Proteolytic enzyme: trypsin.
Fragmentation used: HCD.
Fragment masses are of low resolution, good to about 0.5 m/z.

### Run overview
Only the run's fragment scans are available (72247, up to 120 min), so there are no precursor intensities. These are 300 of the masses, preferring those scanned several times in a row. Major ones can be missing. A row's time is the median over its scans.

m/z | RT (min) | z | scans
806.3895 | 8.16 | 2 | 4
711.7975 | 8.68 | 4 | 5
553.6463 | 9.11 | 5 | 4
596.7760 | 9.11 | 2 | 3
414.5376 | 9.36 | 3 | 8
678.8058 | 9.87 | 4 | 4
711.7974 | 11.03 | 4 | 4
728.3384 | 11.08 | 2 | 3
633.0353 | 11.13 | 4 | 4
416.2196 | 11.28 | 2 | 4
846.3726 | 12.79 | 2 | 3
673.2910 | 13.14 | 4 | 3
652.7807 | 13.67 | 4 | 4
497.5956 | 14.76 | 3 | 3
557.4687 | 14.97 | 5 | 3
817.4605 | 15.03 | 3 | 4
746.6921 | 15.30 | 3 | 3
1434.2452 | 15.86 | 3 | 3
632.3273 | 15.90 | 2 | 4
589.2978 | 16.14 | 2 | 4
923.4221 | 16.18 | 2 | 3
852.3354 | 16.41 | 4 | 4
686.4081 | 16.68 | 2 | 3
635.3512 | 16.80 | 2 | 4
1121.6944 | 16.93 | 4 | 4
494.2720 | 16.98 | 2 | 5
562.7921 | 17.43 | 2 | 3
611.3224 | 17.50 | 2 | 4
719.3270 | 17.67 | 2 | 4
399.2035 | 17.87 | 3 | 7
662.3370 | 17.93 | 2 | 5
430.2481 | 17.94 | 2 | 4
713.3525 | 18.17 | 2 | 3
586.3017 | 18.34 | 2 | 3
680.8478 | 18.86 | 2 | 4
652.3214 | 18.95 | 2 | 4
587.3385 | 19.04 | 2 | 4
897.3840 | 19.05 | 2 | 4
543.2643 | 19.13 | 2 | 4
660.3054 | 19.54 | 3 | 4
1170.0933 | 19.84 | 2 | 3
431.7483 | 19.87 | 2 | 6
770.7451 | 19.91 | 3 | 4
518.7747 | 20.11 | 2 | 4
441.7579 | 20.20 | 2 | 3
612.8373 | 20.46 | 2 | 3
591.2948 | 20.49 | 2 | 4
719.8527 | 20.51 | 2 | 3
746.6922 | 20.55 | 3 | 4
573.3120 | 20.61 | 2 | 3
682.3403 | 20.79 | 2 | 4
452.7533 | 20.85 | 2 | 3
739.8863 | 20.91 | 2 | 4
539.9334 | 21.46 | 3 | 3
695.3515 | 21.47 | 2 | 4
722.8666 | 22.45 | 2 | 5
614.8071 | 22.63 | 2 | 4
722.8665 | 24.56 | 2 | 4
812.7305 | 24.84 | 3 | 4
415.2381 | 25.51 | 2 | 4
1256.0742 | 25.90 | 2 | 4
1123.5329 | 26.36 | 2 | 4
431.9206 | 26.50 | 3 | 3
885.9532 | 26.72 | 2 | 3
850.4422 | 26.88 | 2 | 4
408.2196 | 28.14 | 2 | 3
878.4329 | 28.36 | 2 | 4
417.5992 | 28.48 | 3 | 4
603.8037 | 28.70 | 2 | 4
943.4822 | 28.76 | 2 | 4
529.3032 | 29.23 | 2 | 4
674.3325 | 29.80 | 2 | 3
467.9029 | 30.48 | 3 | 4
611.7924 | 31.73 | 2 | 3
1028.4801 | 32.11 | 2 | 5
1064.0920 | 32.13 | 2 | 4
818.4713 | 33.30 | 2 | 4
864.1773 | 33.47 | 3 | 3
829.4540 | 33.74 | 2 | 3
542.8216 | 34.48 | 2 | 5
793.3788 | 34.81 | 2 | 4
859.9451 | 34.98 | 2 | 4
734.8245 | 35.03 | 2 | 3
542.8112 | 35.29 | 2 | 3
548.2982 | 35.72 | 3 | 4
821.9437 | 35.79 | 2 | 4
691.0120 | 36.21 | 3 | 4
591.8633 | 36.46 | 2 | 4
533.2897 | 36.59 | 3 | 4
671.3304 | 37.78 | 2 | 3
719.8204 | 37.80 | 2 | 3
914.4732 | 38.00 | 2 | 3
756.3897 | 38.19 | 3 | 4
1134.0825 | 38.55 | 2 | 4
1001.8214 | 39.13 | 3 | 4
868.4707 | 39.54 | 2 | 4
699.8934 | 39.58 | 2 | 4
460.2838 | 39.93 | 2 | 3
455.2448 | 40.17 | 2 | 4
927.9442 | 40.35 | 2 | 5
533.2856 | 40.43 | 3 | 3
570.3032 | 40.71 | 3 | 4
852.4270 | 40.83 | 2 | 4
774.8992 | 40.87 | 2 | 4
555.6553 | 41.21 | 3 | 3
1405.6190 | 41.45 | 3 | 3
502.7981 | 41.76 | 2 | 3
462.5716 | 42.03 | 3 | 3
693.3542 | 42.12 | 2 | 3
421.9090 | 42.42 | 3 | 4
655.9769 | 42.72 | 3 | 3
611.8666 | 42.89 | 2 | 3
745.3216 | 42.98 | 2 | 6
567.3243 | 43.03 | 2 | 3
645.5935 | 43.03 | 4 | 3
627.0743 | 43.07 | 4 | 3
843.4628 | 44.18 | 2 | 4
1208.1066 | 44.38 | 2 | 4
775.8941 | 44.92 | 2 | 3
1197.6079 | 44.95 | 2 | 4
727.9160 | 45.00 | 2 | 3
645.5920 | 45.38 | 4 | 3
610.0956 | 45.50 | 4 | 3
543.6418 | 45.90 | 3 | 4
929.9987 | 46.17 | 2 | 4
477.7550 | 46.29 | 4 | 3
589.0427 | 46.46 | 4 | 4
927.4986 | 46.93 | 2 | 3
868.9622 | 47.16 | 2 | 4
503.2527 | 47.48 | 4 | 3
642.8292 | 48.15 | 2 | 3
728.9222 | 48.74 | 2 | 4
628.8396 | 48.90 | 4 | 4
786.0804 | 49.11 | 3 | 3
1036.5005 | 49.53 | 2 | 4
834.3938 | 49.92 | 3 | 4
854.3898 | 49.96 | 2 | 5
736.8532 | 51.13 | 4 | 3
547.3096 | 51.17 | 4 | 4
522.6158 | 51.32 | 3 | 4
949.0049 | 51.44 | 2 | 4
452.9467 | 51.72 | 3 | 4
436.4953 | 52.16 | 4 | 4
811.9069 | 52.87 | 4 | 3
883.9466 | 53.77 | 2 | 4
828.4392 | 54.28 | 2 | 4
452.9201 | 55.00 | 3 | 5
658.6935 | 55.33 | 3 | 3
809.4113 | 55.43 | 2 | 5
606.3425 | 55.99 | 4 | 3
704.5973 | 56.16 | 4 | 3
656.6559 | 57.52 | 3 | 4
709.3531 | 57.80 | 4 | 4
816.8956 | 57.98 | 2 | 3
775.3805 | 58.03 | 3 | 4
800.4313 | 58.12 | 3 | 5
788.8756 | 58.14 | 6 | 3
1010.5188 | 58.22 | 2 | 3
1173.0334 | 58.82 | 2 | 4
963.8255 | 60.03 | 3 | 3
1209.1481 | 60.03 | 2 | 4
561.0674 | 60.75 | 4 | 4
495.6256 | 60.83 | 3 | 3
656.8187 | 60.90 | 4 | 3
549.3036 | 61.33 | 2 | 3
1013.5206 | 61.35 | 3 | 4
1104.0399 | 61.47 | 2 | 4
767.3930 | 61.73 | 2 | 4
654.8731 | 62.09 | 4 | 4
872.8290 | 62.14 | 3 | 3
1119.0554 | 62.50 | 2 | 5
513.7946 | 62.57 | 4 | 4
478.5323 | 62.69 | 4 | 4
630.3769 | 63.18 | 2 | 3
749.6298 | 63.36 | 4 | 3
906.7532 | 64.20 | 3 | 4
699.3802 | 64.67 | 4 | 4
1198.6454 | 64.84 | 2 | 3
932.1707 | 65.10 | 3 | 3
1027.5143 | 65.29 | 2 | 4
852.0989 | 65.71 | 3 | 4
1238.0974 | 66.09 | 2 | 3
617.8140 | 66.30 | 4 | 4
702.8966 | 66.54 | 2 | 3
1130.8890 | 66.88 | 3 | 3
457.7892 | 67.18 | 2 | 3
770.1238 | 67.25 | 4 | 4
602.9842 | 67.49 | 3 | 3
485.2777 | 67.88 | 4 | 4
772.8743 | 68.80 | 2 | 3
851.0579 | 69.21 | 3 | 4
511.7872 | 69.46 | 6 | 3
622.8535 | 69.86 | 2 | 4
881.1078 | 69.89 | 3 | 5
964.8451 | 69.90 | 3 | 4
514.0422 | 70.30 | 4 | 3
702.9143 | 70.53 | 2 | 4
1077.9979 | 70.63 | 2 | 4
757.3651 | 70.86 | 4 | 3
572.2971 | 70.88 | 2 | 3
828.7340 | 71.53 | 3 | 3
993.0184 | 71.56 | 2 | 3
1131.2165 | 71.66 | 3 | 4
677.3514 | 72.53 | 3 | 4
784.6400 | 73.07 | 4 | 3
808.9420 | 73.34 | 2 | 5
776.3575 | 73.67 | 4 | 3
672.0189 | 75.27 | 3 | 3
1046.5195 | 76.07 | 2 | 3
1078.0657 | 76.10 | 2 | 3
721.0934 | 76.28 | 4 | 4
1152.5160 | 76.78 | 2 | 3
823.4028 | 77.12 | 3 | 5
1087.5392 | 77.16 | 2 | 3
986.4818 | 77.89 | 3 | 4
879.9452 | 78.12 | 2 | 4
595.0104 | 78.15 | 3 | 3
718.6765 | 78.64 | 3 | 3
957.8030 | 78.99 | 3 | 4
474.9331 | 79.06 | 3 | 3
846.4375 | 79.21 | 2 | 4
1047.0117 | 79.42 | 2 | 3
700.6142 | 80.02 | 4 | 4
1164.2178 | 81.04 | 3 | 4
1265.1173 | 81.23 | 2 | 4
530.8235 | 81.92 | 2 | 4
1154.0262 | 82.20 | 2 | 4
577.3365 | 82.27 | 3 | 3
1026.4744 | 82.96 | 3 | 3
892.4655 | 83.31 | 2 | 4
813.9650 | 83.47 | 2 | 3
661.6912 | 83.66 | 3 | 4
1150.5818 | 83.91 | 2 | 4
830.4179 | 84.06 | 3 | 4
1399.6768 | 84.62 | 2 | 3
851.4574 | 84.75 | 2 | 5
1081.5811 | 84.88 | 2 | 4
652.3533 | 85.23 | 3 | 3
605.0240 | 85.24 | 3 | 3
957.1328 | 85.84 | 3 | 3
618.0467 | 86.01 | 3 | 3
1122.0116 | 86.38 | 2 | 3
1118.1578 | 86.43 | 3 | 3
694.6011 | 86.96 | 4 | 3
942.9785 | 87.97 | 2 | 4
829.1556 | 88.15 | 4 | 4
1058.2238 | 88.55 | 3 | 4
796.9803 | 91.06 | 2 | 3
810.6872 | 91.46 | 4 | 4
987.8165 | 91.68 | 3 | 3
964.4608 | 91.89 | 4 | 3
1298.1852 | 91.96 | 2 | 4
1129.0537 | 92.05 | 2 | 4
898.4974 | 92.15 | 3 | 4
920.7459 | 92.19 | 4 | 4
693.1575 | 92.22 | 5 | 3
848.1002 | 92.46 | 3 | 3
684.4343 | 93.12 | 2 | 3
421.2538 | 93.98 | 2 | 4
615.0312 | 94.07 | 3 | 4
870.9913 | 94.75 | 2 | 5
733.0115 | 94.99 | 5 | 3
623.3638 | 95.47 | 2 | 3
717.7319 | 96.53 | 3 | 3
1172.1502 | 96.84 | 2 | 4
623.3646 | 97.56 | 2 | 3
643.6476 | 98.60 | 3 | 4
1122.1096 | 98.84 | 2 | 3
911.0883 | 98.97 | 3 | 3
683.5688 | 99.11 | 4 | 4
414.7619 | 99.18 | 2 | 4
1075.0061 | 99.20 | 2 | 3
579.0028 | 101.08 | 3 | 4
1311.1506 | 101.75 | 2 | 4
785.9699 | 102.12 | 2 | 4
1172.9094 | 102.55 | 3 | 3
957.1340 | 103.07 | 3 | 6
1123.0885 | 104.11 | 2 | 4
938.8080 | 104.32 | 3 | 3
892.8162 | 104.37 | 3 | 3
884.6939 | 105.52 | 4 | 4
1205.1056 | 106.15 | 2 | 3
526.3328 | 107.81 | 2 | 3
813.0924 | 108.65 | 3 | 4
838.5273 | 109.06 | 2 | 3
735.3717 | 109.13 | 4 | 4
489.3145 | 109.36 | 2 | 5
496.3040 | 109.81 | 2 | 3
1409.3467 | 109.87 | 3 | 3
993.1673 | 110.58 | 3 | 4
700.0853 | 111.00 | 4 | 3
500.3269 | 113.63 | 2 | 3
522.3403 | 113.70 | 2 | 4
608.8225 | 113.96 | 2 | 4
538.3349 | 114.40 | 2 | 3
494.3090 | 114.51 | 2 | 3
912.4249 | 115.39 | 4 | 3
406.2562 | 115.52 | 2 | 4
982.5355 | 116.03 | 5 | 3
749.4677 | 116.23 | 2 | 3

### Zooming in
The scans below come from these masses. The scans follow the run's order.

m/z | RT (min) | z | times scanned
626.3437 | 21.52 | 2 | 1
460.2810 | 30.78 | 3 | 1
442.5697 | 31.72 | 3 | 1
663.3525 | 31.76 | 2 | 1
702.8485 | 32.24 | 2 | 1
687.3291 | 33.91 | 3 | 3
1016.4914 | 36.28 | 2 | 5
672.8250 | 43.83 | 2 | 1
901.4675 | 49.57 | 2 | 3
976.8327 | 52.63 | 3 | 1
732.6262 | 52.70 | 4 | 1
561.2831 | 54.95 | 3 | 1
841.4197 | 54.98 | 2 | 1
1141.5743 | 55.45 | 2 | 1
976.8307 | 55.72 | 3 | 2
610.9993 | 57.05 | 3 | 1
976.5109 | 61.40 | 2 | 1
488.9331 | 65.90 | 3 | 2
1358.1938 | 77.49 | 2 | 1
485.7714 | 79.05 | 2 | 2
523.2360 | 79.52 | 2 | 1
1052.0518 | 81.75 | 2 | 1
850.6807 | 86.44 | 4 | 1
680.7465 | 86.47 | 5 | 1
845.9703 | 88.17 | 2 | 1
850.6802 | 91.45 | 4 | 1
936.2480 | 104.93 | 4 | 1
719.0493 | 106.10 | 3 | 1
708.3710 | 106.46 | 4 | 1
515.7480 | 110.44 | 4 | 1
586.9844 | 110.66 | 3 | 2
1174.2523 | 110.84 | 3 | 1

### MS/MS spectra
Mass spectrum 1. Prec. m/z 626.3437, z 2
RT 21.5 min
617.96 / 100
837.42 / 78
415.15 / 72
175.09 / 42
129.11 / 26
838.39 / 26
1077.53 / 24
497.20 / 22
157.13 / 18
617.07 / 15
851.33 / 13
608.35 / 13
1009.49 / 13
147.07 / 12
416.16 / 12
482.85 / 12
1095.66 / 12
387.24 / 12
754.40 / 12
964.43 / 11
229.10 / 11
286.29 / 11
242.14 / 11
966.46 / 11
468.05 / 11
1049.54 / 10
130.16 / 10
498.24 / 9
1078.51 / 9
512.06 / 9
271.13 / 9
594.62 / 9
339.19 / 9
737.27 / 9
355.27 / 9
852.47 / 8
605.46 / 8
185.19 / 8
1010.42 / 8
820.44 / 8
Sequences that fit:
* REEPPQNLLR, 99%
Labelled peaks: 129.11 a1 | 157.13 y1-H2O | 175.09 y1 | 271.13 y2-NH3 | 387.24 a3 | 415.15 b3 | 416.16 b3 isotope | 482.85 b8 2+ | 497.20 y4-H2O | 512.06 b4 | 737.27 b6 | 820.44 y7-NH3 | 837.42 y7 | 838.39 y7 isotope | 851.33 b7 | 852.47 b7 isotope | 964.43 b8 | 966.46 y8 | 1049.54 a9 | 1077.53 b9 | 1095.66 y9

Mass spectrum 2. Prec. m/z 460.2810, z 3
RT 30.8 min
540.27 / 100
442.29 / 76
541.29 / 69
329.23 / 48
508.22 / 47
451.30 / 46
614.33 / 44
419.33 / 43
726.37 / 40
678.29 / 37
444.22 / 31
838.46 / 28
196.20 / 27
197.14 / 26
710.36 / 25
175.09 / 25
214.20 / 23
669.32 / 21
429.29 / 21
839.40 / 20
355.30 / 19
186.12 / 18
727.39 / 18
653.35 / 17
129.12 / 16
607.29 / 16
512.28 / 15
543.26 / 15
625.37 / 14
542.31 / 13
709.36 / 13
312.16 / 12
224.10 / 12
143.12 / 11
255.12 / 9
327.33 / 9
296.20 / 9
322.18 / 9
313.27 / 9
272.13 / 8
Sequences that fit:
* RVVGQLGQVLGPR, 99%
Labelled peaks: 175.09 y1 | 255.12 y2-NH3 | 272.13 y2 | 312.16 y3-NH3 | 327.33 b6 2+ | 329.23 y3 | 442.29 y4 | 512.28 a5 | 540.27 b5 | 541.29 y5 | 542.31 y5 isotope | 653.35 b6 | 669.32 y6 | 709.36 y7-NH3 | 710.36 b7 | 726.37 y7 | 727.39 y7 isotope | 838.46 b8

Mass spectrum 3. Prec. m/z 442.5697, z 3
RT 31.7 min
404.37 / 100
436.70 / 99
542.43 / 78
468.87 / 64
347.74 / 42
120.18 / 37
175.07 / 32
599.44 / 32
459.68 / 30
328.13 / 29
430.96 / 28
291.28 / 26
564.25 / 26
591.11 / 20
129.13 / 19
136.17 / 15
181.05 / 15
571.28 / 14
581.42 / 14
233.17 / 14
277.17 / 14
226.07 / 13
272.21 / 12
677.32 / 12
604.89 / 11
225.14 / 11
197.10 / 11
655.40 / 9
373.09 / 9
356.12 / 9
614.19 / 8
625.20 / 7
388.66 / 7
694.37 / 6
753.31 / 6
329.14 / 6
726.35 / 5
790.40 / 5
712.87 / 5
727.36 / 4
Sequences that fit:
* QNFELLYSRR, 99%
Labelled peaks: 120.18 imm F | 136.17 imm Y | 175.07 y1 | 225.14 b2-H2O | 226.07 b2-NH3 | 291.28 y4 2+ | 347.74 y5 2+ | 373.09 b3-NH3 or b6 2+ | 404.37 y6 2+ | 436.70 parent-H2O 3+ | 468.87 y7 2+ | 542.43 y8 2+ | 564.25 y4-NH3 | 581.42 y4 | 599.44 y9 2+ | 614.19 b5-H2O | 694.37 y5 | 790.40 y6-NH3

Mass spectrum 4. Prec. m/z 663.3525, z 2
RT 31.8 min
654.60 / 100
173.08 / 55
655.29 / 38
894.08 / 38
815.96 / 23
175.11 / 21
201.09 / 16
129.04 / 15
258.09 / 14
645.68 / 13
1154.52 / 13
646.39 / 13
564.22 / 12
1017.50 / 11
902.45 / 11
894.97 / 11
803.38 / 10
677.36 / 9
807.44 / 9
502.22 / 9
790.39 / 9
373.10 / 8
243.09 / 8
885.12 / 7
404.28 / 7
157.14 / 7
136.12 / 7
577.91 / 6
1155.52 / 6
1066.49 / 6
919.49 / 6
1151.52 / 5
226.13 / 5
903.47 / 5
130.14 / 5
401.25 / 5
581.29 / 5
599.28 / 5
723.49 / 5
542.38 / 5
Same neutral mass as scan 3, in a different charge state and at about the same time. Shared peaks include scan 3's y1, y4, y6 2+, y8 2+ and y9 2+.
Sequences that fit:
* QNFELLYSRR, 99%
Labelled peaks: 136.12 imm Y | 157.14 y1-H2O | 175.11 y1 | 226.13 b2-NH3 | 243.09 b2 | 373.10 b3-NH3 | 401.25 y3-NH3 | 404.28 y6 2+ | 502.22 b4-NH3 | 542.38 y8 2+ | 564.22 y4-NH3 | 581.29 y4 | 599.28 y9 2+ | 654.60 parent-H2O 2+ | 655.29 parent-NH3 2+ | 677.36 y5-NH3 | 790.39 y6-NH3 | 807.44 y6 | 919.49 y7-NH3 | 1066.49 y8-NH3 | 1151.52 b9

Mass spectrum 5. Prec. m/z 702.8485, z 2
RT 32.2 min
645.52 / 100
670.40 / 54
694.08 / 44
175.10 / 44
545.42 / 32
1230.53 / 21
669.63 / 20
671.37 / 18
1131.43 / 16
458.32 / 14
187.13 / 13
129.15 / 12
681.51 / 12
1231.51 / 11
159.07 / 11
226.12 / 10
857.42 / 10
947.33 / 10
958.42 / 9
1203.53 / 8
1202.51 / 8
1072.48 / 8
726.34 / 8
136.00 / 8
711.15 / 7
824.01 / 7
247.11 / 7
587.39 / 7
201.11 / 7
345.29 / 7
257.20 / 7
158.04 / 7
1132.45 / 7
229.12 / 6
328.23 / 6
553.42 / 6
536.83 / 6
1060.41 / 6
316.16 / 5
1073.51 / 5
Sequences that fit:
* DAENTMRELAVR, 99%
Labelled peaks: 158.04 y1-NH3 | 159.07 a2 | 175.10 y1 | 187.13 b2 | 257.20 y2-NH3 | 316.16 b3 | 328.23 y3-NH3 | 345.29 y3 | 458.32 y4 | 545.42 y9 2+ | 587.39 y5 | 645.52 y11 2+ | 694.08 parent-H2O 2+ | 726.34 y6-NH3 | 857.42 y7-NH3 | 947.33 b8 | 958.42 y8-NH3 | 1060.41 b9 | 1072.48 y9-NH3 | 1073.51 y9-NH3 isotope | 1131.43 b10 | 1132.45 b10 isotope | 1202.51 a11 | 1230.53 b11 | 1231.51 b11 isotope

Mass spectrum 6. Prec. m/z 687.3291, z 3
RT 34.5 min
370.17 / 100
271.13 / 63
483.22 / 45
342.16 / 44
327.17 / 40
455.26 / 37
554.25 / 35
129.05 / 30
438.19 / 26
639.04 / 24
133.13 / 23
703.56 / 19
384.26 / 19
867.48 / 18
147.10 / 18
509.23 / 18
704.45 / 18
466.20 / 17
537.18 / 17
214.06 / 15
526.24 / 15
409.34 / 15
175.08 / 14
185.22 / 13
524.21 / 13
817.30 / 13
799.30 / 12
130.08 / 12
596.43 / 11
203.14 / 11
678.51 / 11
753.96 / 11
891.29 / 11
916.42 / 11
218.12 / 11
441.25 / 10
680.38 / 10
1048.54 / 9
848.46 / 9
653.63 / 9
Sequences that fit:
* [+27.9949]-TTGEHEVSFQVHSEVFAK, 45%
* TTGEHEVS[+27.9949]FQVHSEVFAK, 20%
* TT[+27.9949]GEHEVSFQVHSEVFAK, 5%
Positional isomers that this scan does not fully resolve.
Labelled peaks (first sequence): 129.05 y1-H2O | 147.10 y1 | 203.14 a2 | 218.12 y2 | 342.16 b6 2+ | 409.34 y7 2+ | 526.24 a5 | 554.25 b5 | 596.43 y10 2+ | 680.38 y6 | 753.96 y13 2+ | 799.30 b14 2+ or y7-H2O | 817.30 y7 | 848.46 b15 2+ | 916.42 y8

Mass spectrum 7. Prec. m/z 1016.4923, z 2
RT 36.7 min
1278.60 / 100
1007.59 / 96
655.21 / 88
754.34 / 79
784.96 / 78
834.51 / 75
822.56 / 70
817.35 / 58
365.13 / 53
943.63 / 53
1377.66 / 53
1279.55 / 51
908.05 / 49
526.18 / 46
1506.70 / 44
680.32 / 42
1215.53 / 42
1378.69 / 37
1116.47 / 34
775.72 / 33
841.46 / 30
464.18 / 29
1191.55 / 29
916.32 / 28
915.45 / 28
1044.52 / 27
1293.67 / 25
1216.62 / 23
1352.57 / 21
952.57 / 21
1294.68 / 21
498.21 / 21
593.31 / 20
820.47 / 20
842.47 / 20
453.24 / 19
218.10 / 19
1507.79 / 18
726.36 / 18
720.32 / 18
Sequences that fit:
* TTGEHEVSFQVHSEVFAK, 99%
Labelled peaks: 218.10 y2 | 365.13 y3 | 464.18 y4 | 498.21 a5 | 526.18 b5 | 593.31 y5 | 655.21 b6 | 680.32 y6 | 720.32 b13 2+ | 726.36 a7 | 754.34 b7 | 784.96 b14 2+ | 817.35 y7 | 822.56 y14 2+ | 834.51 b15 2+ | 841.46 b8 | 842.47 b8 isotope | 908.05 b16 2+ | 915.45 y16 2+ | 916.32 y8 | 943.63 b17 2+ | 1007.59 parent-H2O 2+ | 1044.52 y9 | 1116.47 b10 | 1191.55 y10 | 1215.53 b11 | 1216.62 b11 isotope | 1278.60 y11 | 1279.55 y11 isotope | 1352.57 b12 | 1377.66 y12 | 1378.69 y12 isotope | 1506.70 y13 | 1507.79 y13 isotope

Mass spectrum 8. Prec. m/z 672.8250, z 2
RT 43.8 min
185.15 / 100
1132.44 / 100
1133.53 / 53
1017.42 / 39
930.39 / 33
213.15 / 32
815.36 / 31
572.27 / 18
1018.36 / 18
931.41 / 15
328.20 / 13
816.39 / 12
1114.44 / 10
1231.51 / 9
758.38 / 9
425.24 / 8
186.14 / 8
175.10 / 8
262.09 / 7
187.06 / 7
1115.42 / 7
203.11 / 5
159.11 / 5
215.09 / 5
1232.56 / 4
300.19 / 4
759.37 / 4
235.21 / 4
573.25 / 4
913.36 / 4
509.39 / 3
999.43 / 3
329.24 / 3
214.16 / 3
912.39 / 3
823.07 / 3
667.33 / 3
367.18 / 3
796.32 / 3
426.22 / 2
Sequences that fit:
* LVDSN[+0.9840]GSVFYSR, 90%
Labelled peaks: 175.10 y1 | 185.15 a2 | 213.15 b2 | 262.09 y2 | 300.19 a3 | 328.20 b3 | 425.24 y3 | 426.22 y3 isotope | 509.39 y9 2+ | 572.27 y4 | 573.25 y4 isotope | 758.38 y6 | 759.37 y6 isotope | 815.36 y7 | 816.39 y7 isotope | 912.39 y8-H2O | 913.36 y8-NH3 | 930.39 y8 | 931.41 y8 isotope | 999.43 y9-H2O | 1017.42 y9 | 1018.36 y9 isotope | 1114.44 y10-H2O | 1132.44 y10 | 1133.53 y10 isotope | 1231.51 y11 | 1232.56 y11 isotope

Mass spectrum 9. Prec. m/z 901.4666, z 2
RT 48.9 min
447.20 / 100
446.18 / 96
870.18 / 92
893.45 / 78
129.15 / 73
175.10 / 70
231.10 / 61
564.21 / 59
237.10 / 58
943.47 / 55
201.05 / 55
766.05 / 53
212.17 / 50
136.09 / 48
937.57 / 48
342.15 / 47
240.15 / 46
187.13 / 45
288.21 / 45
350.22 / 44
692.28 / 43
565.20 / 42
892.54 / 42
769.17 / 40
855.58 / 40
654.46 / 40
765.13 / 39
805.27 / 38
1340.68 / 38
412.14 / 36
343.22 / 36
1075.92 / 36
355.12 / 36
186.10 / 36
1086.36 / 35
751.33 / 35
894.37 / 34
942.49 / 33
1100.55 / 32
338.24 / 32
Sequences that fit:
* ANAFDIDLHIKPEYR, 99%
Labelled peaks: 136.09 imm Y | 175.10 y1 | 186.10 b2 | 240.15 b3-NH3 | 338.24 y2 | 564.21 y4 | 692.28 y5 | 805.27 y6 | 892.54 parent-H2O 2+ | 942.49 y7

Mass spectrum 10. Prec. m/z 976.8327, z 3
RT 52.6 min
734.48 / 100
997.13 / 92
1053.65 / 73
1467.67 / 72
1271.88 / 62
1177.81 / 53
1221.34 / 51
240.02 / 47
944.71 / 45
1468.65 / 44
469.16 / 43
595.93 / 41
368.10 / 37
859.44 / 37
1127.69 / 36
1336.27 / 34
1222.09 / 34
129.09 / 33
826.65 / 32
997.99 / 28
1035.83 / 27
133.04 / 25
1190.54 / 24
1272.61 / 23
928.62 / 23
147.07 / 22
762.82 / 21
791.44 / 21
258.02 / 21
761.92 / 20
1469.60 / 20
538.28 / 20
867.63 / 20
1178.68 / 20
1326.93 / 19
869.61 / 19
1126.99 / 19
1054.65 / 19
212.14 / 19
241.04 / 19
Sequences that fit:
* EQQTSTFLGNGIAIPHGTTDTRDQVLK via the M+1 peak, 80%
Labelled peaks: 129.09 y1-H2O | 147.07 y1 | 240.02 b2-H2O | 258.02 b2 | 368.10 b3-H2O | 469.16 b4-H2O or y4-H2O | 538.28 y9 2+ | 734.48 y13 2+ | 826.65 y15 2+ | 859.44 y7 | 867.63 b17-H2O 2+ | 997.13 y19 2+ | 1053.65 y20 2+ | 1126.99 y21 2+ | 1177.81 y22 2+ | 1221.34 y23 2+ or b23 2+ | 1271.88 y24 2+ | 1326.93 y25-H2O 2+ | 1467.67 y13 | 1468.65 y13 isotope

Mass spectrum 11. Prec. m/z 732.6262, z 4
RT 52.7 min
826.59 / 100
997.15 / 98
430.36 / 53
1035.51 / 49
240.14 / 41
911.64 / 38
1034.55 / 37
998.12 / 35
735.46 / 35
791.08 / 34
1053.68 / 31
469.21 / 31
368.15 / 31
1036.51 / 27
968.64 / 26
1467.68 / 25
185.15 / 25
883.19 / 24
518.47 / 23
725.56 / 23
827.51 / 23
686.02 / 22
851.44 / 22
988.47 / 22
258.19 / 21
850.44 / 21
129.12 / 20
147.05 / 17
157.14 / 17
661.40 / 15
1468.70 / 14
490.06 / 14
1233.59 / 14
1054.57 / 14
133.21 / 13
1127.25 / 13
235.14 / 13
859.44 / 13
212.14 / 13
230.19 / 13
Sequences that fit:
* EQQTSTFLGNGIAIPHGTTDTRDQVLK, 99%
Labelled peaks: 129.12 y1-H2O | 147.05 y1 | 230.19 a2 | 240.14 b2-H2O | 258.19 b2 | 368.15 b3-H2O | 430.36 y7 2+ | 469.21 y4-H2O or b4-H2O | 490.06 y13 3+ | 686.02 y12 2+ | 725.56 y13-H2O 2+ | 791.08 y14 2+ | 826.59 y15 2+ | 859.44 y7 | 883.19 y16 2+ | 911.64 y17 2+ | 968.64 y18 2+ or b19-H2O 2+ | 988.47 y19-NH3 2+ or y19-H2O 2+ | 997.15 y19 2+ | 1053.68 y20 2+ | 1127.25 y21 2+ | 1233.59 y11 | 1467.68 y13 | 1468.70 y13 isotope

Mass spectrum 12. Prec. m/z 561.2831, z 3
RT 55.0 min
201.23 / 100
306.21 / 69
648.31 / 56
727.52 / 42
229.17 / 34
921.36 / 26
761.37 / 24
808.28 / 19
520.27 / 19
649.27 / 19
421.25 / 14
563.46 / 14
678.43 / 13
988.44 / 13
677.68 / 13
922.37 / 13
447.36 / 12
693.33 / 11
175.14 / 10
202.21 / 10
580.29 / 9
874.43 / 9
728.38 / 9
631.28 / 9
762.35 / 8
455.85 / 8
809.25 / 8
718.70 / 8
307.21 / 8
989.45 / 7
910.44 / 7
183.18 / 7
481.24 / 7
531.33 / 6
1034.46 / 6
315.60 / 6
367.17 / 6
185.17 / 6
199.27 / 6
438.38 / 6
Sequences that fit:
* DLVNDHNIIQVDMR, 99%
Labelled peaks: 175.14 y1 | 201.23 a2 | 229.17 b2 | 306.21 y2 | 421.25 y3 | 520.27 y4 | 563.46 y9 2+ | 631.28 b11 2+ or y5-NH3 | 648.31 y5 | 649.27 y5 isotope | 677.68 y11 2+ | 727.52 y12 2+ | 761.37 y6 | 762.35 y6 isotope | 808.28 b7 | 809.25 b7 isotope | 874.43 y7 | 921.36 b8 | 922.37 b8 isotope | 988.44 y8 | 989.45 y8 isotope | 1034.46 b9

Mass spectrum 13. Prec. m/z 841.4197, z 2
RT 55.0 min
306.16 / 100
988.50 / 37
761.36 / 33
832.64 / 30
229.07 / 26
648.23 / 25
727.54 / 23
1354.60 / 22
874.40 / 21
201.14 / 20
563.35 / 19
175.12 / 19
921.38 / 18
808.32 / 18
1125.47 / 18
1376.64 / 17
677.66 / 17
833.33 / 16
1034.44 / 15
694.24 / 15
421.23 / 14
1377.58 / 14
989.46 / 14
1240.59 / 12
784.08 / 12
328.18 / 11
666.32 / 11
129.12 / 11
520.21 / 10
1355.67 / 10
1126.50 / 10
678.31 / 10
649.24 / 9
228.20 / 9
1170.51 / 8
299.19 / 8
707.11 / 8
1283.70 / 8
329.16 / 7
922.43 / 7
Same neutral mass as scan 12, in a different charge state and at about the same time. The peaks in common include scan 12's y3, y4, y5, y6, y7, y8, y9 2+ and y12 2+.
Sequences that fit:
* DLVNDHNIIQVDMR, 99%
Labelled peaks: 175.12 y1 | 201.14 a2 | 229.07 b2 | 306.16 y2 | 328.18 b3 | 421.23 y3 | 520.21 y4 | 563.35 y9 2+ | 648.23 y5 | 649.24 y5 isotope | 666.32 a6 | 678.31 y11 2+ | 694.24 b6 | 727.54 y12 2+ | 761.36 y6 | 784.08 y13 2+ | 808.32 b7 | 832.64 parent-H2O 2+ | 833.33 parent-NH3 2+ | 874.40 y7 | 921.38 b8 | 922.43 b8 isotope | 988.50 y8 | 989.46 y8 isotope | 1034.44 b9 | 1125.47 y9 | 1126.50 y9 isotope | 1240.59 y10 | 1354.60 y11 | 1355.67 y11 isotope | 1376.64 b12 | 1377.58 b12 isotope

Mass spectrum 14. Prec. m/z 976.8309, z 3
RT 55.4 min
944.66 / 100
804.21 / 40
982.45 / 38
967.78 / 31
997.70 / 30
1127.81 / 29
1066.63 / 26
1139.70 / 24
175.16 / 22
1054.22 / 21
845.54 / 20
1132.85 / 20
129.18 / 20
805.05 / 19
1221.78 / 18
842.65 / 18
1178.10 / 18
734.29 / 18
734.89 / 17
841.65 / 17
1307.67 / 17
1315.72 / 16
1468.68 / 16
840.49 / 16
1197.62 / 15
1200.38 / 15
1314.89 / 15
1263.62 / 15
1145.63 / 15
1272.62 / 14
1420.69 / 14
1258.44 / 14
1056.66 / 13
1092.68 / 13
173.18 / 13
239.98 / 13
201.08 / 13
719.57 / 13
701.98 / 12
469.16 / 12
Sequences that fit:
* EQQTSTFLGNGIAIPHGTTDTRDQ[+0.9840]VLK, 20%
* EQQTSTFLGN[+0.9840]GIAIPHGTTDTRDQVLK, 15%
Positional isomers that this scan does not fully resolve.
Labelled peaks (first sequence): 129.18 y1-H2O | 239.98 b2-H2O | 469.16 b4-H2O | 734.89 y13 2+ | 804.21 b7-H2O | 805.05 b7-H2O isotope | 997.70 y19 2+ | 1054.22 y20 2+ | 1127.81 y21 2+ | 1145.63 b11-H2O | 1178.10 y22 2+ | 1221.78 y23 2+ | 1272.62 y24 2+ | 1468.68 y13

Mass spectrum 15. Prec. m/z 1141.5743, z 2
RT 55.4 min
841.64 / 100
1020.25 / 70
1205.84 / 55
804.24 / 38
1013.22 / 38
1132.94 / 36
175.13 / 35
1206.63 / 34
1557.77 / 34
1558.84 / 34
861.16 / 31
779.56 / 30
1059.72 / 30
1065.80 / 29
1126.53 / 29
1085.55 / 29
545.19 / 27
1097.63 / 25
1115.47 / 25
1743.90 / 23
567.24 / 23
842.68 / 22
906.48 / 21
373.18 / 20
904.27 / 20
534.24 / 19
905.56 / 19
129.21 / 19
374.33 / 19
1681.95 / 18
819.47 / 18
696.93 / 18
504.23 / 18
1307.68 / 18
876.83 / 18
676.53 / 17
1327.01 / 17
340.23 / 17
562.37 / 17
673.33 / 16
Sequences that fit:
* FLSDVYPDGFKGHTLTLSER, 90%
Labelled peaks: 175.13 y1 | 373.18 y3-H2O | 504.23 y4 | 534.24 a5 | 545.19 b5-NH3 | 562.37 b5 | 673.33 y12 2+ | 779.56 y14 2+ | 804.24 b7-H2O | 819.47 y7 | 861.16 y15 2+ | 1013.22 y9 | 1132.94 parent-H2O 2+ | 1557.77 y14 | 1558.84 y14 isotope

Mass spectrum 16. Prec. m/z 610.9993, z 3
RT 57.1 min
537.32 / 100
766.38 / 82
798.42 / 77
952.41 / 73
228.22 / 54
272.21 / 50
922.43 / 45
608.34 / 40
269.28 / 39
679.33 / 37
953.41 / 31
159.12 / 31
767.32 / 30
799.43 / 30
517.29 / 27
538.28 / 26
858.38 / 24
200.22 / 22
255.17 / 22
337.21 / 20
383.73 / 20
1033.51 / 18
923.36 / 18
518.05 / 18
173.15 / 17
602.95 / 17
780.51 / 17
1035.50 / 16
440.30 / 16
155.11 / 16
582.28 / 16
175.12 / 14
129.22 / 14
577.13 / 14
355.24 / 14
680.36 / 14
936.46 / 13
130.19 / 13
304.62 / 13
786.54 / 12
Sequences that fit:
* [+43.0058]-ALLQISEPGLSAAPHQR, 85%
Labelled peaks: 175.12 y1 | 200.22 a2 | 228.22 b2 | 269.28 y4 2+ | 304.62 y5 2+ | 383.73 y7 2+ | 440.30 y3 or y8 2+ | 517.29 y10 2+ | 537.32 y4 | 538.28 y4 isotope | 577.13 b11 2+ | 582.28 b5 or y11 2+ | 608.34 y5 | 679.33 y6 | 680.36 y6 isotope | 766.38 y7 | 767.32 y7 isotope | 780.51 b7-H2O | 798.42 b7 | 799.43 b7 isotope | 936.46 y9 | 952.41 b9 | 953.41 b9 isotope | 1033.51 y10

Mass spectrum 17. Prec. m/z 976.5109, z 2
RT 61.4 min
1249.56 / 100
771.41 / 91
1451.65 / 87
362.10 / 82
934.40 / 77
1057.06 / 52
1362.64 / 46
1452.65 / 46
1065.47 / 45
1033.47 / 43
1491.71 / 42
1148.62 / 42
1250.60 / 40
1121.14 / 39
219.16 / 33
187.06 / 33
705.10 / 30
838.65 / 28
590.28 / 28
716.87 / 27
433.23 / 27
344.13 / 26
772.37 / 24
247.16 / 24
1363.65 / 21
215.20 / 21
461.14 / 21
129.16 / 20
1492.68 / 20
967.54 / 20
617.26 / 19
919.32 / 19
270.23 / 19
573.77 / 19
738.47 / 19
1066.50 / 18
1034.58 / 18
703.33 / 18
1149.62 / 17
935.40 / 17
Sequences that fit:
* FVDVEITDVYPNSLRGK, 99%
Labelled peaks: 129.16 y1-H2O | 187.06 y2-NH3 | 219.16 a2 | 247.16 b2 | 344.13 b3-H2O | 362.10 b3 | 433.23 a4 | 461.14 b4 | 590.28 b5 | 703.33 b6 | 771.41 y7 | 772.37 y7 isotope | 919.32 b8 | 934.40 y8 | 935.40 y8 isotope | 967.54 parent-H2O 2+ | 1033.47 y9 | 1034.58 y9 isotope | 1148.62 y10 | 1149.62 y10 isotope | 1249.56 y11 | 1250.60 y11 isotope | 1362.64 y12 | 1363.65 y12 isotope | 1491.71 y13 | 1492.68 y13 isotope

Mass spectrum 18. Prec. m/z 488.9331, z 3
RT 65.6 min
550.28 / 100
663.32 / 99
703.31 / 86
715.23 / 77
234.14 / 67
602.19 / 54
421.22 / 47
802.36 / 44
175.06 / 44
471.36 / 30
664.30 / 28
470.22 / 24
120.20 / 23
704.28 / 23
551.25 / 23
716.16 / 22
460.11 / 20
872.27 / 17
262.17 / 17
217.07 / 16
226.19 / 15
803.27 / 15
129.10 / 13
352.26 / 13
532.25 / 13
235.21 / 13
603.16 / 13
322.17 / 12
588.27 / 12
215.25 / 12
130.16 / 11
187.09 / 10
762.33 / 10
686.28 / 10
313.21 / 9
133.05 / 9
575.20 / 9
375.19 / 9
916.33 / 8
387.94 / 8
Sequences that fit:
* KPSFQDVLEFVR, 99%
Labelled peaks: 175.06 y1 | 226.19 b2 | 313.21 b3 | 352.26 b6 2+ | 421.22 y3 | 460.11 b4 | 532.25 y4-H2O | 550.28 y4 | 551.25 y4 isotope | 588.27 b5 | 663.32 y5 | 664.30 y5 isotope | 686.28 b6-NH3 | 703.31 b6 | 704.28 b6 isotope | 762.33 y6 | 802.36 b7 | 803.27 b7 isotope

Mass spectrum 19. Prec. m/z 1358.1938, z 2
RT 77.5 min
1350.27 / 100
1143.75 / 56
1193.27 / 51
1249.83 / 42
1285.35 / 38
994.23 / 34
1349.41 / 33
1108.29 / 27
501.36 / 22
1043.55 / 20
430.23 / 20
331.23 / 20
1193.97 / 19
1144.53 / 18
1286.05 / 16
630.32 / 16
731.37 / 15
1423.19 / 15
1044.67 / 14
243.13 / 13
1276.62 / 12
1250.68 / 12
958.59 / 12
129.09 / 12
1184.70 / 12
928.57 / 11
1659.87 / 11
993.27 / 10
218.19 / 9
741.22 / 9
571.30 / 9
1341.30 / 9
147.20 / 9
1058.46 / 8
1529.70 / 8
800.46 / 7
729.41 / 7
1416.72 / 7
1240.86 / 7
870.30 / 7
Sequences that fit:
* NKELMDNMRNVALEEQAVEAVLAK, 99%
Labelled peaks: 129.09 y1-H2O | 147.20 y1 | 218.19 y2 | 243.13 b2 | 331.23 y3 | 430.23 y4 | 501.36 y5 | 630.32 y6 | 729.41 y7 | 731.37 b6 | 800.46 y8 | 870.30 y16 2+ | 928.57 y9 | 958.59 b16 2+ or b8-H2O | 993.27 y18 2+ | 994.23 b17 2+ | 1043.55 b18 2+ | 1108.29 b19 2+ | 1143.75 b20 2+ | 1193.27 b21 2+ | 1249.83 b22 2+ | 1285.35 b23 2+ | 1349.41 parent-H2O 2+ | 1416.72 b12 | 1529.70 b13

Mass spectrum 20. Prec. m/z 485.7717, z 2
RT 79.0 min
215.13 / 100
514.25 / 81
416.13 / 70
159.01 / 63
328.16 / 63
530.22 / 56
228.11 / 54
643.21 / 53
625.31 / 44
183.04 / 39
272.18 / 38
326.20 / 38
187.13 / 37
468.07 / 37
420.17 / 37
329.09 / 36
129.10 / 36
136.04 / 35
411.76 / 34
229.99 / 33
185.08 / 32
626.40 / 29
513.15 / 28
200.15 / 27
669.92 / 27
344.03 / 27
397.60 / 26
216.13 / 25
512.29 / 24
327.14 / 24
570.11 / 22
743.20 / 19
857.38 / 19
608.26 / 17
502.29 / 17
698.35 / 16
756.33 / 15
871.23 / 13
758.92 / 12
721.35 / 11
Sequences that fit:
* VDGWPVGLK, 80%
Labelled peaks: 129.10 y1-H2O | 159.01 imm W | 187.13 a2 | 215.13 b2 | 272.18 b3 | 416.13 y4 | 513.15 y5 | 756.33 y7 | 871.23 y8

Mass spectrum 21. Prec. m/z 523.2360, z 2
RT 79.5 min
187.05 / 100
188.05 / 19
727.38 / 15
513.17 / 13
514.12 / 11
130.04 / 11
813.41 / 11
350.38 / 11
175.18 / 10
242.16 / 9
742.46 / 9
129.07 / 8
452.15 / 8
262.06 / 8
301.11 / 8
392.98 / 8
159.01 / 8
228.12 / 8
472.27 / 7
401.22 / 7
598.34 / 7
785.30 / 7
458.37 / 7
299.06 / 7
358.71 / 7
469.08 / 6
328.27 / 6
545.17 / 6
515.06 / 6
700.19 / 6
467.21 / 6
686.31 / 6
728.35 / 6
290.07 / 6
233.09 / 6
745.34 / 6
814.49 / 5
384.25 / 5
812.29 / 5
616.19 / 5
Sequences that fit:
* [+42.0106]-SGGGGGGGSAPSR, 99%
Labelled peaks: 130.04 b1 | 159.01 a2 | 175.18 y1 | 187.05 b2 | 262.06 y2 | 301.11 b4 | 472.27 b7 | 598.34 b9-H2O | 616.19 b9 | 727.38 y9-H2O | 745.34 y9 | 785.30 y10-NH3

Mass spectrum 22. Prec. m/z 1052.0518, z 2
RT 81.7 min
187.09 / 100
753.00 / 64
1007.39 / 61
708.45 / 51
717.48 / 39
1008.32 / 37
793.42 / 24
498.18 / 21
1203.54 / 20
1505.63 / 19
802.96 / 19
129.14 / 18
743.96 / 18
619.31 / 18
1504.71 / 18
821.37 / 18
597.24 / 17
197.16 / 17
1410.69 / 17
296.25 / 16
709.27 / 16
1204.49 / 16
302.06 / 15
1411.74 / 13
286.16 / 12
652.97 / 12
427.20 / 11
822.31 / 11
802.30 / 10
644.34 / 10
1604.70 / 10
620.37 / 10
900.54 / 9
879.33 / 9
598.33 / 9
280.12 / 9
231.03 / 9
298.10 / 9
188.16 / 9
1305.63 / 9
Sequences that fit:
* KTAEDYLGEPVTEAVITVPA, 99%
Labelled peaks: 187.09 y2 | 286.16 y3 | 652.97 b12 2+ | 708.45 b6 | 709.27 b6 isotope | 717.48 b13 2+ | 753.00 b14 2+ | 793.42 a7 | 802.30 b15 2+ | 821.37 b7 | 822.31 b7 isotope | 900.54 y9 | 1007.39 b9 | 1008.32 b9 isotope | 1203.54 b11 | 1204.49 b11 isotope | 1504.71 b14 | 1505.63 b14 isotope

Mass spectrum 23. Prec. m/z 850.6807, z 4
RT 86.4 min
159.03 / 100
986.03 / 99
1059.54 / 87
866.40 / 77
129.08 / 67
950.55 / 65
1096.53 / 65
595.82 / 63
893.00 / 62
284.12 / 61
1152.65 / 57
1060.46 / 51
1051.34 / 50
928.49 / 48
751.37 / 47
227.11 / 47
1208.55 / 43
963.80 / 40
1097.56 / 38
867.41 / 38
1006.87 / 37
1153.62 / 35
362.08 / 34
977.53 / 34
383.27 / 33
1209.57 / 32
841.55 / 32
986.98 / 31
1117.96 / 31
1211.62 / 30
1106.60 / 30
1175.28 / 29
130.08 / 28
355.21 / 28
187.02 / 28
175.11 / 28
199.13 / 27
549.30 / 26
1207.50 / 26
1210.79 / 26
Sequences that fit:
* LGIVKPWNSTWFANTKEFADN[+0.9840]LDSDFKVR, 65%
* LGIVKPWNSTWFAN[+0.9840]TKEFADNLDSDFKVR, 25%
Positional isomers that this scan does not fully resolve.
Labelled peaks (first sequence): 159.03 imm W | 175.11 y1 | 284.12 b3 | 355.21 a4 | 383.27 b4 | 549.30 y4 | 751.37 y6 | 866.40 y7 | 867.41 y7 isotope | 950.55 y16 2+ | 963.80 y24 3+ | 986.03 y17 2+ | 1059.54 y18 2+ | 1152.65 y19 2+ | 1209.57 y10

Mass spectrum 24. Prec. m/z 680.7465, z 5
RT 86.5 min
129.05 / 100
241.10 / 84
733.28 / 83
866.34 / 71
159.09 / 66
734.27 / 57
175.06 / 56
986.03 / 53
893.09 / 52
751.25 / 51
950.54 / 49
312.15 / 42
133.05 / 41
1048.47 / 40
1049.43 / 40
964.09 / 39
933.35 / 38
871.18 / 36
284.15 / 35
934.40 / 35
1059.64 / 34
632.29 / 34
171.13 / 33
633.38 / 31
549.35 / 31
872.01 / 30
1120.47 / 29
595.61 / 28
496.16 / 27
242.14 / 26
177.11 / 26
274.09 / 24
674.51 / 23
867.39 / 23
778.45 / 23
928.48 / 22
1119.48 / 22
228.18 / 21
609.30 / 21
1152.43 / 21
Sequences that fit:
* LGIVKPWNSTWFAN[+0.9840]TKEFADNLDSDFKVR, 85%
* LGIVKPWNSTWFANTKEFADN[+0.9840]LDSDFKVR, 10%
Positional isomers that this scan does not fully resolve.
Labelled peaks (first sequence): 159.09 imm W | 171.13 b2 | 175.06 y1 | 274.09 y2 | 284.15 b3 | 549.35 y4 | 595.61 y15 3+ | 751.25 y6 | 778.45 y13 2+ | 866.34 y7 | 867.39 y7 isotope | 893.09 y15 2+ | 950.54 y16 2+ | 964.09 y24 3+ | 986.03 y17 2+ | 1059.64 y18 2+ | 1152.43 y19 2+

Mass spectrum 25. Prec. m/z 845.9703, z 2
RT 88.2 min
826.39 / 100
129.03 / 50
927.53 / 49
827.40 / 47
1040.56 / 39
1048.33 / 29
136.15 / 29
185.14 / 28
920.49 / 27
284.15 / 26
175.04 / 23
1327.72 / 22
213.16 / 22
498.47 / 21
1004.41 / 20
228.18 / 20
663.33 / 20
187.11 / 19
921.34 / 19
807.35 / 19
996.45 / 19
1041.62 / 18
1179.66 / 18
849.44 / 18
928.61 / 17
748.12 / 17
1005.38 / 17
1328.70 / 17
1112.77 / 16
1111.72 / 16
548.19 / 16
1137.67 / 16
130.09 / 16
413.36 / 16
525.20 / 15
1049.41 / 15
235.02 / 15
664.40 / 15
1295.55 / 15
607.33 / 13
Sequences that fit:
* VLALDMGALVAGAK[+43.0058]YR, 85%
Labelled peaks: 136.15 imm Y | 175.04 y1 | 185.14 a2 | 213.16 b2 | 284.15 b3 | 807.35 y7 | 920.49 y8 | 921.34 y8 isotope | 1111.72 b12 | 1179.66 y11

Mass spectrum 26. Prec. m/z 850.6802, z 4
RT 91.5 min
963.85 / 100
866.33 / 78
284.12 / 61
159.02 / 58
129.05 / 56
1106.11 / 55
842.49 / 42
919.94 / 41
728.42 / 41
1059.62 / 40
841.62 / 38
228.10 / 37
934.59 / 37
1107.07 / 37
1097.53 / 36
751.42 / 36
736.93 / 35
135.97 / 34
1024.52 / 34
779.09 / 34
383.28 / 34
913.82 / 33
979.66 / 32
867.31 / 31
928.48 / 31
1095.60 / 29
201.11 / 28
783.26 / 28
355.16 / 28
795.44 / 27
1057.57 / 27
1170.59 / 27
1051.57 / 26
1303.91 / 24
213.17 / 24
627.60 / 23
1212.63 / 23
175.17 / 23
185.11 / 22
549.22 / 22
Sequences that fit:
* LGIVKPWNSTWFANTKEFADN[+0.9840]LDSDFKVR, 45%
* LGIVKPWNSTWFAN[+0.9840]TKEFADNLDSDFKVR, 25%
* LGIVKPWN[+0.9840]STWFANTKEFADNLDSDFKVR, 10%
Positional isomers that this scan does not fully resolve.
Labelled peaks (first sequence): 159.02 imm W | 175.17 y1 | 284.12 b3 | 355.16 a4 | 383.28 b4 | 549.22 y4 | 751.42 y6 | 779.09 y13 2+ | 866.33 y7 | 867.31 y7 isotope | 963.85 y24 3+ | 979.66 y8 | 1051.57 b18-H2O 2+ | 1059.62 y18 2+ | 1303.91 y22 2+

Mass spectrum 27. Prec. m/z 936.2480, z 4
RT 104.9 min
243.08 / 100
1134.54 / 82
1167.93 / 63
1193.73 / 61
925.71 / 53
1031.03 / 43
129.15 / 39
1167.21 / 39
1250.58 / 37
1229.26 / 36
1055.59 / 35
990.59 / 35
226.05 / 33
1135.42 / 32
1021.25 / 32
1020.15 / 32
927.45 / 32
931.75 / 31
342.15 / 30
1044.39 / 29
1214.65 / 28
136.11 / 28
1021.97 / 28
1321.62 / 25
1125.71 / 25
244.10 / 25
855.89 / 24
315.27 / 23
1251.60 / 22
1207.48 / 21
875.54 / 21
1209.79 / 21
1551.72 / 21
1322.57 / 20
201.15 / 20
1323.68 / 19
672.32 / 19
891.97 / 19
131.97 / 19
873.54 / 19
Sequences that fit:
* NQVEQAGFAVLKAPDIPSILVETAFISNVEEERK, 90%
Labelled peaks: 129.15 y1-H2O | 226.05 b2-NH3 | 243.08 b2 | 342.15 b3 | 672.32 y5-H2O | 931.75 parent-H2O 4+ | 1021.97 y18-H2O 2+ | 1031.03 y18 2+ | 1044.39 b10 | 1134.54 y31 3+ | 1167.21 y32 3+ | 1193.73 y21 2+ | 1229.26 y22 2+ | 1250.58 y10 | 1251.60 y10 isotope | 1321.62 y11 | 1322.57 y11 isotope | 1551.72 y13

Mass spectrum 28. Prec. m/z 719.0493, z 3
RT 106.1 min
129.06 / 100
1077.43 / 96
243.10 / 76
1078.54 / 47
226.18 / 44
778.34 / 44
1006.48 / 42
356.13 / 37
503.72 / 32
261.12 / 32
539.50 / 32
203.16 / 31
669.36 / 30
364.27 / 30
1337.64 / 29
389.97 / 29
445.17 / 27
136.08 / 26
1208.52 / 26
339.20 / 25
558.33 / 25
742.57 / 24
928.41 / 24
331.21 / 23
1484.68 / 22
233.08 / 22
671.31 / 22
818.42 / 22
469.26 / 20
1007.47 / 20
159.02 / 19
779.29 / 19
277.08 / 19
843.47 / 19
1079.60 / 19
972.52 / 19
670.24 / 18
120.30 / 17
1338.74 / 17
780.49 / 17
Sequences that fit:
* IIHPMGEIDAMEFLINKLA, 99%
Labelled peaks: 203.16 y2 | 331.21 y3 | 364.27 b3 | 389.97 b7 2+ | 445.17 y4 | 503.72 b9 2+ | 539.50 b10 2+ | 558.33 y5 | 669.36 b12 2+ | 671.31 y6 | 742.57 b13 2+ | 778.34 b7 | 779.29 b7 isotope | 818.42 y7 | 1006.48 b9 | 1007.47 b9 isotope | 1077.43 b10 | 1208.52 b11 | 1337.64 b12 | 1338.74 b12 isotope | 1484.68 b13

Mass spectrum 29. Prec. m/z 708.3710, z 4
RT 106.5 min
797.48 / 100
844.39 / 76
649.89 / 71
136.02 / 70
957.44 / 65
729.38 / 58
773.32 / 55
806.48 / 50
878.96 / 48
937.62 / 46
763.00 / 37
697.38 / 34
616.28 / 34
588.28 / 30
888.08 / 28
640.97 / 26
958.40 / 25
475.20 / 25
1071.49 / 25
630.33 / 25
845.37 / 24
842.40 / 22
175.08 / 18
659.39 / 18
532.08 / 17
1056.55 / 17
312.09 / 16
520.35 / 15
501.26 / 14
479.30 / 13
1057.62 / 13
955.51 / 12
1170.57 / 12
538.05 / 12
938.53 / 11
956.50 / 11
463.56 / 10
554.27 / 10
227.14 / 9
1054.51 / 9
Sequences that fit:
* HNERLEFLGDSILSYVIANALYHR, 99%
Labelled peaks: 136.02 imm Y | 175.08 y1 | 312.09 y2 | 463.56 b7 2+ | 475.20 y3 | 479.30 y8 2+ | 520.35 b8 2+ | 538.05 b14 3+ | 588.28 y4 | 649.89 b11 2+ | 659.39 y5 | 697.38 b12-H2O 2+ | 763.00 b13 2+ | 773.32 y6 | 797.48 b14-H2O 2+ | 806.48 b14 2+ | 844.39 y7 | 845.37 y7 isotope | 878.96 b15-H2O 2+ | 888.08 b15 2+ | 937.62 b16 2+ | 957.44 y8 | 958.40 y8 isotope | 1056.55 y9 | 1057.62 y9 isotope

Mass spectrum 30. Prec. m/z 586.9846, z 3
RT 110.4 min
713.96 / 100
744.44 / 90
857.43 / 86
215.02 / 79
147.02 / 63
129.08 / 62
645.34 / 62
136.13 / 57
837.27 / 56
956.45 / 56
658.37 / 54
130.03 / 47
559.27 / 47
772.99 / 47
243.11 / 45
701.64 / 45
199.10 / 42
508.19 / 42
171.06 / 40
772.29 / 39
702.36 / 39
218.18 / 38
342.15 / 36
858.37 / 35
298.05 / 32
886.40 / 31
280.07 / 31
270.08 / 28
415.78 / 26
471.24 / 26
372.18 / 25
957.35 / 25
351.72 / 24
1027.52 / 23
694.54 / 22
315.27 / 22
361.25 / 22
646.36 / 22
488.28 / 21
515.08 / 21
Sequences that fit:
* ESVQSNSAVLVHFTLK, 99%
Labelled peaks: 129.08 y1-H2O | 147.02 y1 | 298.05 b3-H2O | 361.25 y3 | 372.18 y10 3+ | 508.19 y4 | 515.08 y14 3+ | 645.34 y5 | 646.36 y5 isotope | 658.37 y12 2+ | 744.44 y6 | 772.29 y14 2+ | 857.43 y7 | 858.37 y7 isotope | 956.45 y8 | 957.35 y8 isotope | 1027.52 y9

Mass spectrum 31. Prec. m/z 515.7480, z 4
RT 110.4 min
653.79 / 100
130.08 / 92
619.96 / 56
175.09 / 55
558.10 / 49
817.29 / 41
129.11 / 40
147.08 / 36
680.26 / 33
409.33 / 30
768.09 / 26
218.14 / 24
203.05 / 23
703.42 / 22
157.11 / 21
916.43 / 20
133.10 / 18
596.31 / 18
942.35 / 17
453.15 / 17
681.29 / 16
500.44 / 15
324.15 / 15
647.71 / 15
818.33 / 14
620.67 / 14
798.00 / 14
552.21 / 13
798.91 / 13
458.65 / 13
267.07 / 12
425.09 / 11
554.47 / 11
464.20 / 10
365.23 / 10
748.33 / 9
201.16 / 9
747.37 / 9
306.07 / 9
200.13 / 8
Against scan 7, the neutral mass is about 27.99 Da heavier. Recurring here: that scan's y2, y3, y4, y6, y7 and y8.
Sequences that fit:
* TTGEHEVS[+27.9949]FQVHSEVFAK, 85%
Labelled peaks: 129.11 y1-H2O | 130.08 y1-NH3 | 147.08 y1 | 175.09 a2 | 200.13 y2-H2O | 201.16 y2-NH3 | 203.05 b2 | 218.14 y2 | 365.23 y3 | 409.33 y7 2+ | 464.20 y4 | 558.10 y14 3+ | 596.31 y10 2+ | 619.96 y16 3+ | 653.79 y11 2+ | 680.26 y6 | 681.29 y6 isotope | 703.42 y12 2+ | 768.09 y13 2+ | 817.29 y7 | 818.33 y7 isotope | 916.43 y8

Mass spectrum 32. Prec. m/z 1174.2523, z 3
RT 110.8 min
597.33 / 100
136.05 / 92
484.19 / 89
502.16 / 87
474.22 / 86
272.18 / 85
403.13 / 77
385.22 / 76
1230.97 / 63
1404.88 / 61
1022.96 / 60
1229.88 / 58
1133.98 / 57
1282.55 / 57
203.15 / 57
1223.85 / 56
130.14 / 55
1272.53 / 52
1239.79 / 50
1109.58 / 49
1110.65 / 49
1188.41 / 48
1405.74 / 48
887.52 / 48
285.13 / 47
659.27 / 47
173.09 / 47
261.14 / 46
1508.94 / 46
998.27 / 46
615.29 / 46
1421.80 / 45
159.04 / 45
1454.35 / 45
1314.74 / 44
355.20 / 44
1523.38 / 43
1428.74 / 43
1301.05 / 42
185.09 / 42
Sequences that fit: no peptide assigned

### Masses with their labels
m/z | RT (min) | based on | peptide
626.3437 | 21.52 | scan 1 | REEPPQNLLR
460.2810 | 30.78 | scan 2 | RVVGQLGQVLGPR
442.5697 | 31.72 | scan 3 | QNFELLYSRR
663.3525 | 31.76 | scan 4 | QNFELLYSRR
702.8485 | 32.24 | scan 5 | DAENTMRELAVR
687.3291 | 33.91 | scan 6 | [+27.9949]-TTGEHEVSFQVHSEVFAK (only a guess)
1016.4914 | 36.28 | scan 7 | TTGEHEVSFQVHSEVFAK
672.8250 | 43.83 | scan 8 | LVDSN[+0.9840]GSVFYSR
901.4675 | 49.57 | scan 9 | ANAFDIDLHIKPEYR
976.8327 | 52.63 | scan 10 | EQQTSTFLGNGIAIPHGTTDTRDQVLK via the M+1 peak (uncertain)
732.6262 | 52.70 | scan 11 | EQQTSTFLGNGIAIPHGTTDTRDQVLK
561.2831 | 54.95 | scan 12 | DLVNDHNIIQVDMR
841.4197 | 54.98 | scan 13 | DLVNDHNIIQVDMR
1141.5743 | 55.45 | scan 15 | FLSDVYPDGFKGHTLTLSER
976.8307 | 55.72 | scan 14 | EQQTSTFLGNGIAIPHGTTDTRDQ[+0.9840]VLK (only a guess)
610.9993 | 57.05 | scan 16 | [+43.0058]-ALLQISEPGLSAAPHQR
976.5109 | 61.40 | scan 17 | FVDVEITDVYPNSLRGK
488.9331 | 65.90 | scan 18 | KPSFQDVLEFVR
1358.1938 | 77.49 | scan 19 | NKELMDNMRNVALEEQAVEAVLAK
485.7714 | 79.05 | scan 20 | VDGWPVGLK (uncertain)
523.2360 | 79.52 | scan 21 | [+42.0106]-SGGGGGGGSAPSR
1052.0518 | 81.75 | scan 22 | KTAEDYLGEPVTEAVITVPA
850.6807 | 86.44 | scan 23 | LGIVKPWNSTWFANTKEFADN[+0.9840]LDSDFKVR (site uncertain)
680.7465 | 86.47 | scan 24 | LGIVKPWNSTWFAN[+0.9840]TKEFADNLDSDFKVR (site uncertain)
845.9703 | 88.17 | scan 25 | VLALDMGALVAGAK[+43.0058]YR
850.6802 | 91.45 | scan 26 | LGIVKPWNSTWFANTKEFADN[+0.9840]LDSDFKVR (only a guess)
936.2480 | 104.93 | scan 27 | NQVEQAGFAVLKAPDIPSILVETAFISNVEEERK
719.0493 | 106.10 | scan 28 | IIHPMGEIDAMEFLINKLA
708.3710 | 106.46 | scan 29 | HNERLEFLGDSILSYVIANALYHR
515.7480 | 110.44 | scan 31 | TTGEHEVS[+27.9949]FQVHSEVFAK
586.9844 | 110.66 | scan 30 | ESVQSNSAVLVHFTLK
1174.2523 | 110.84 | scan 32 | not assigned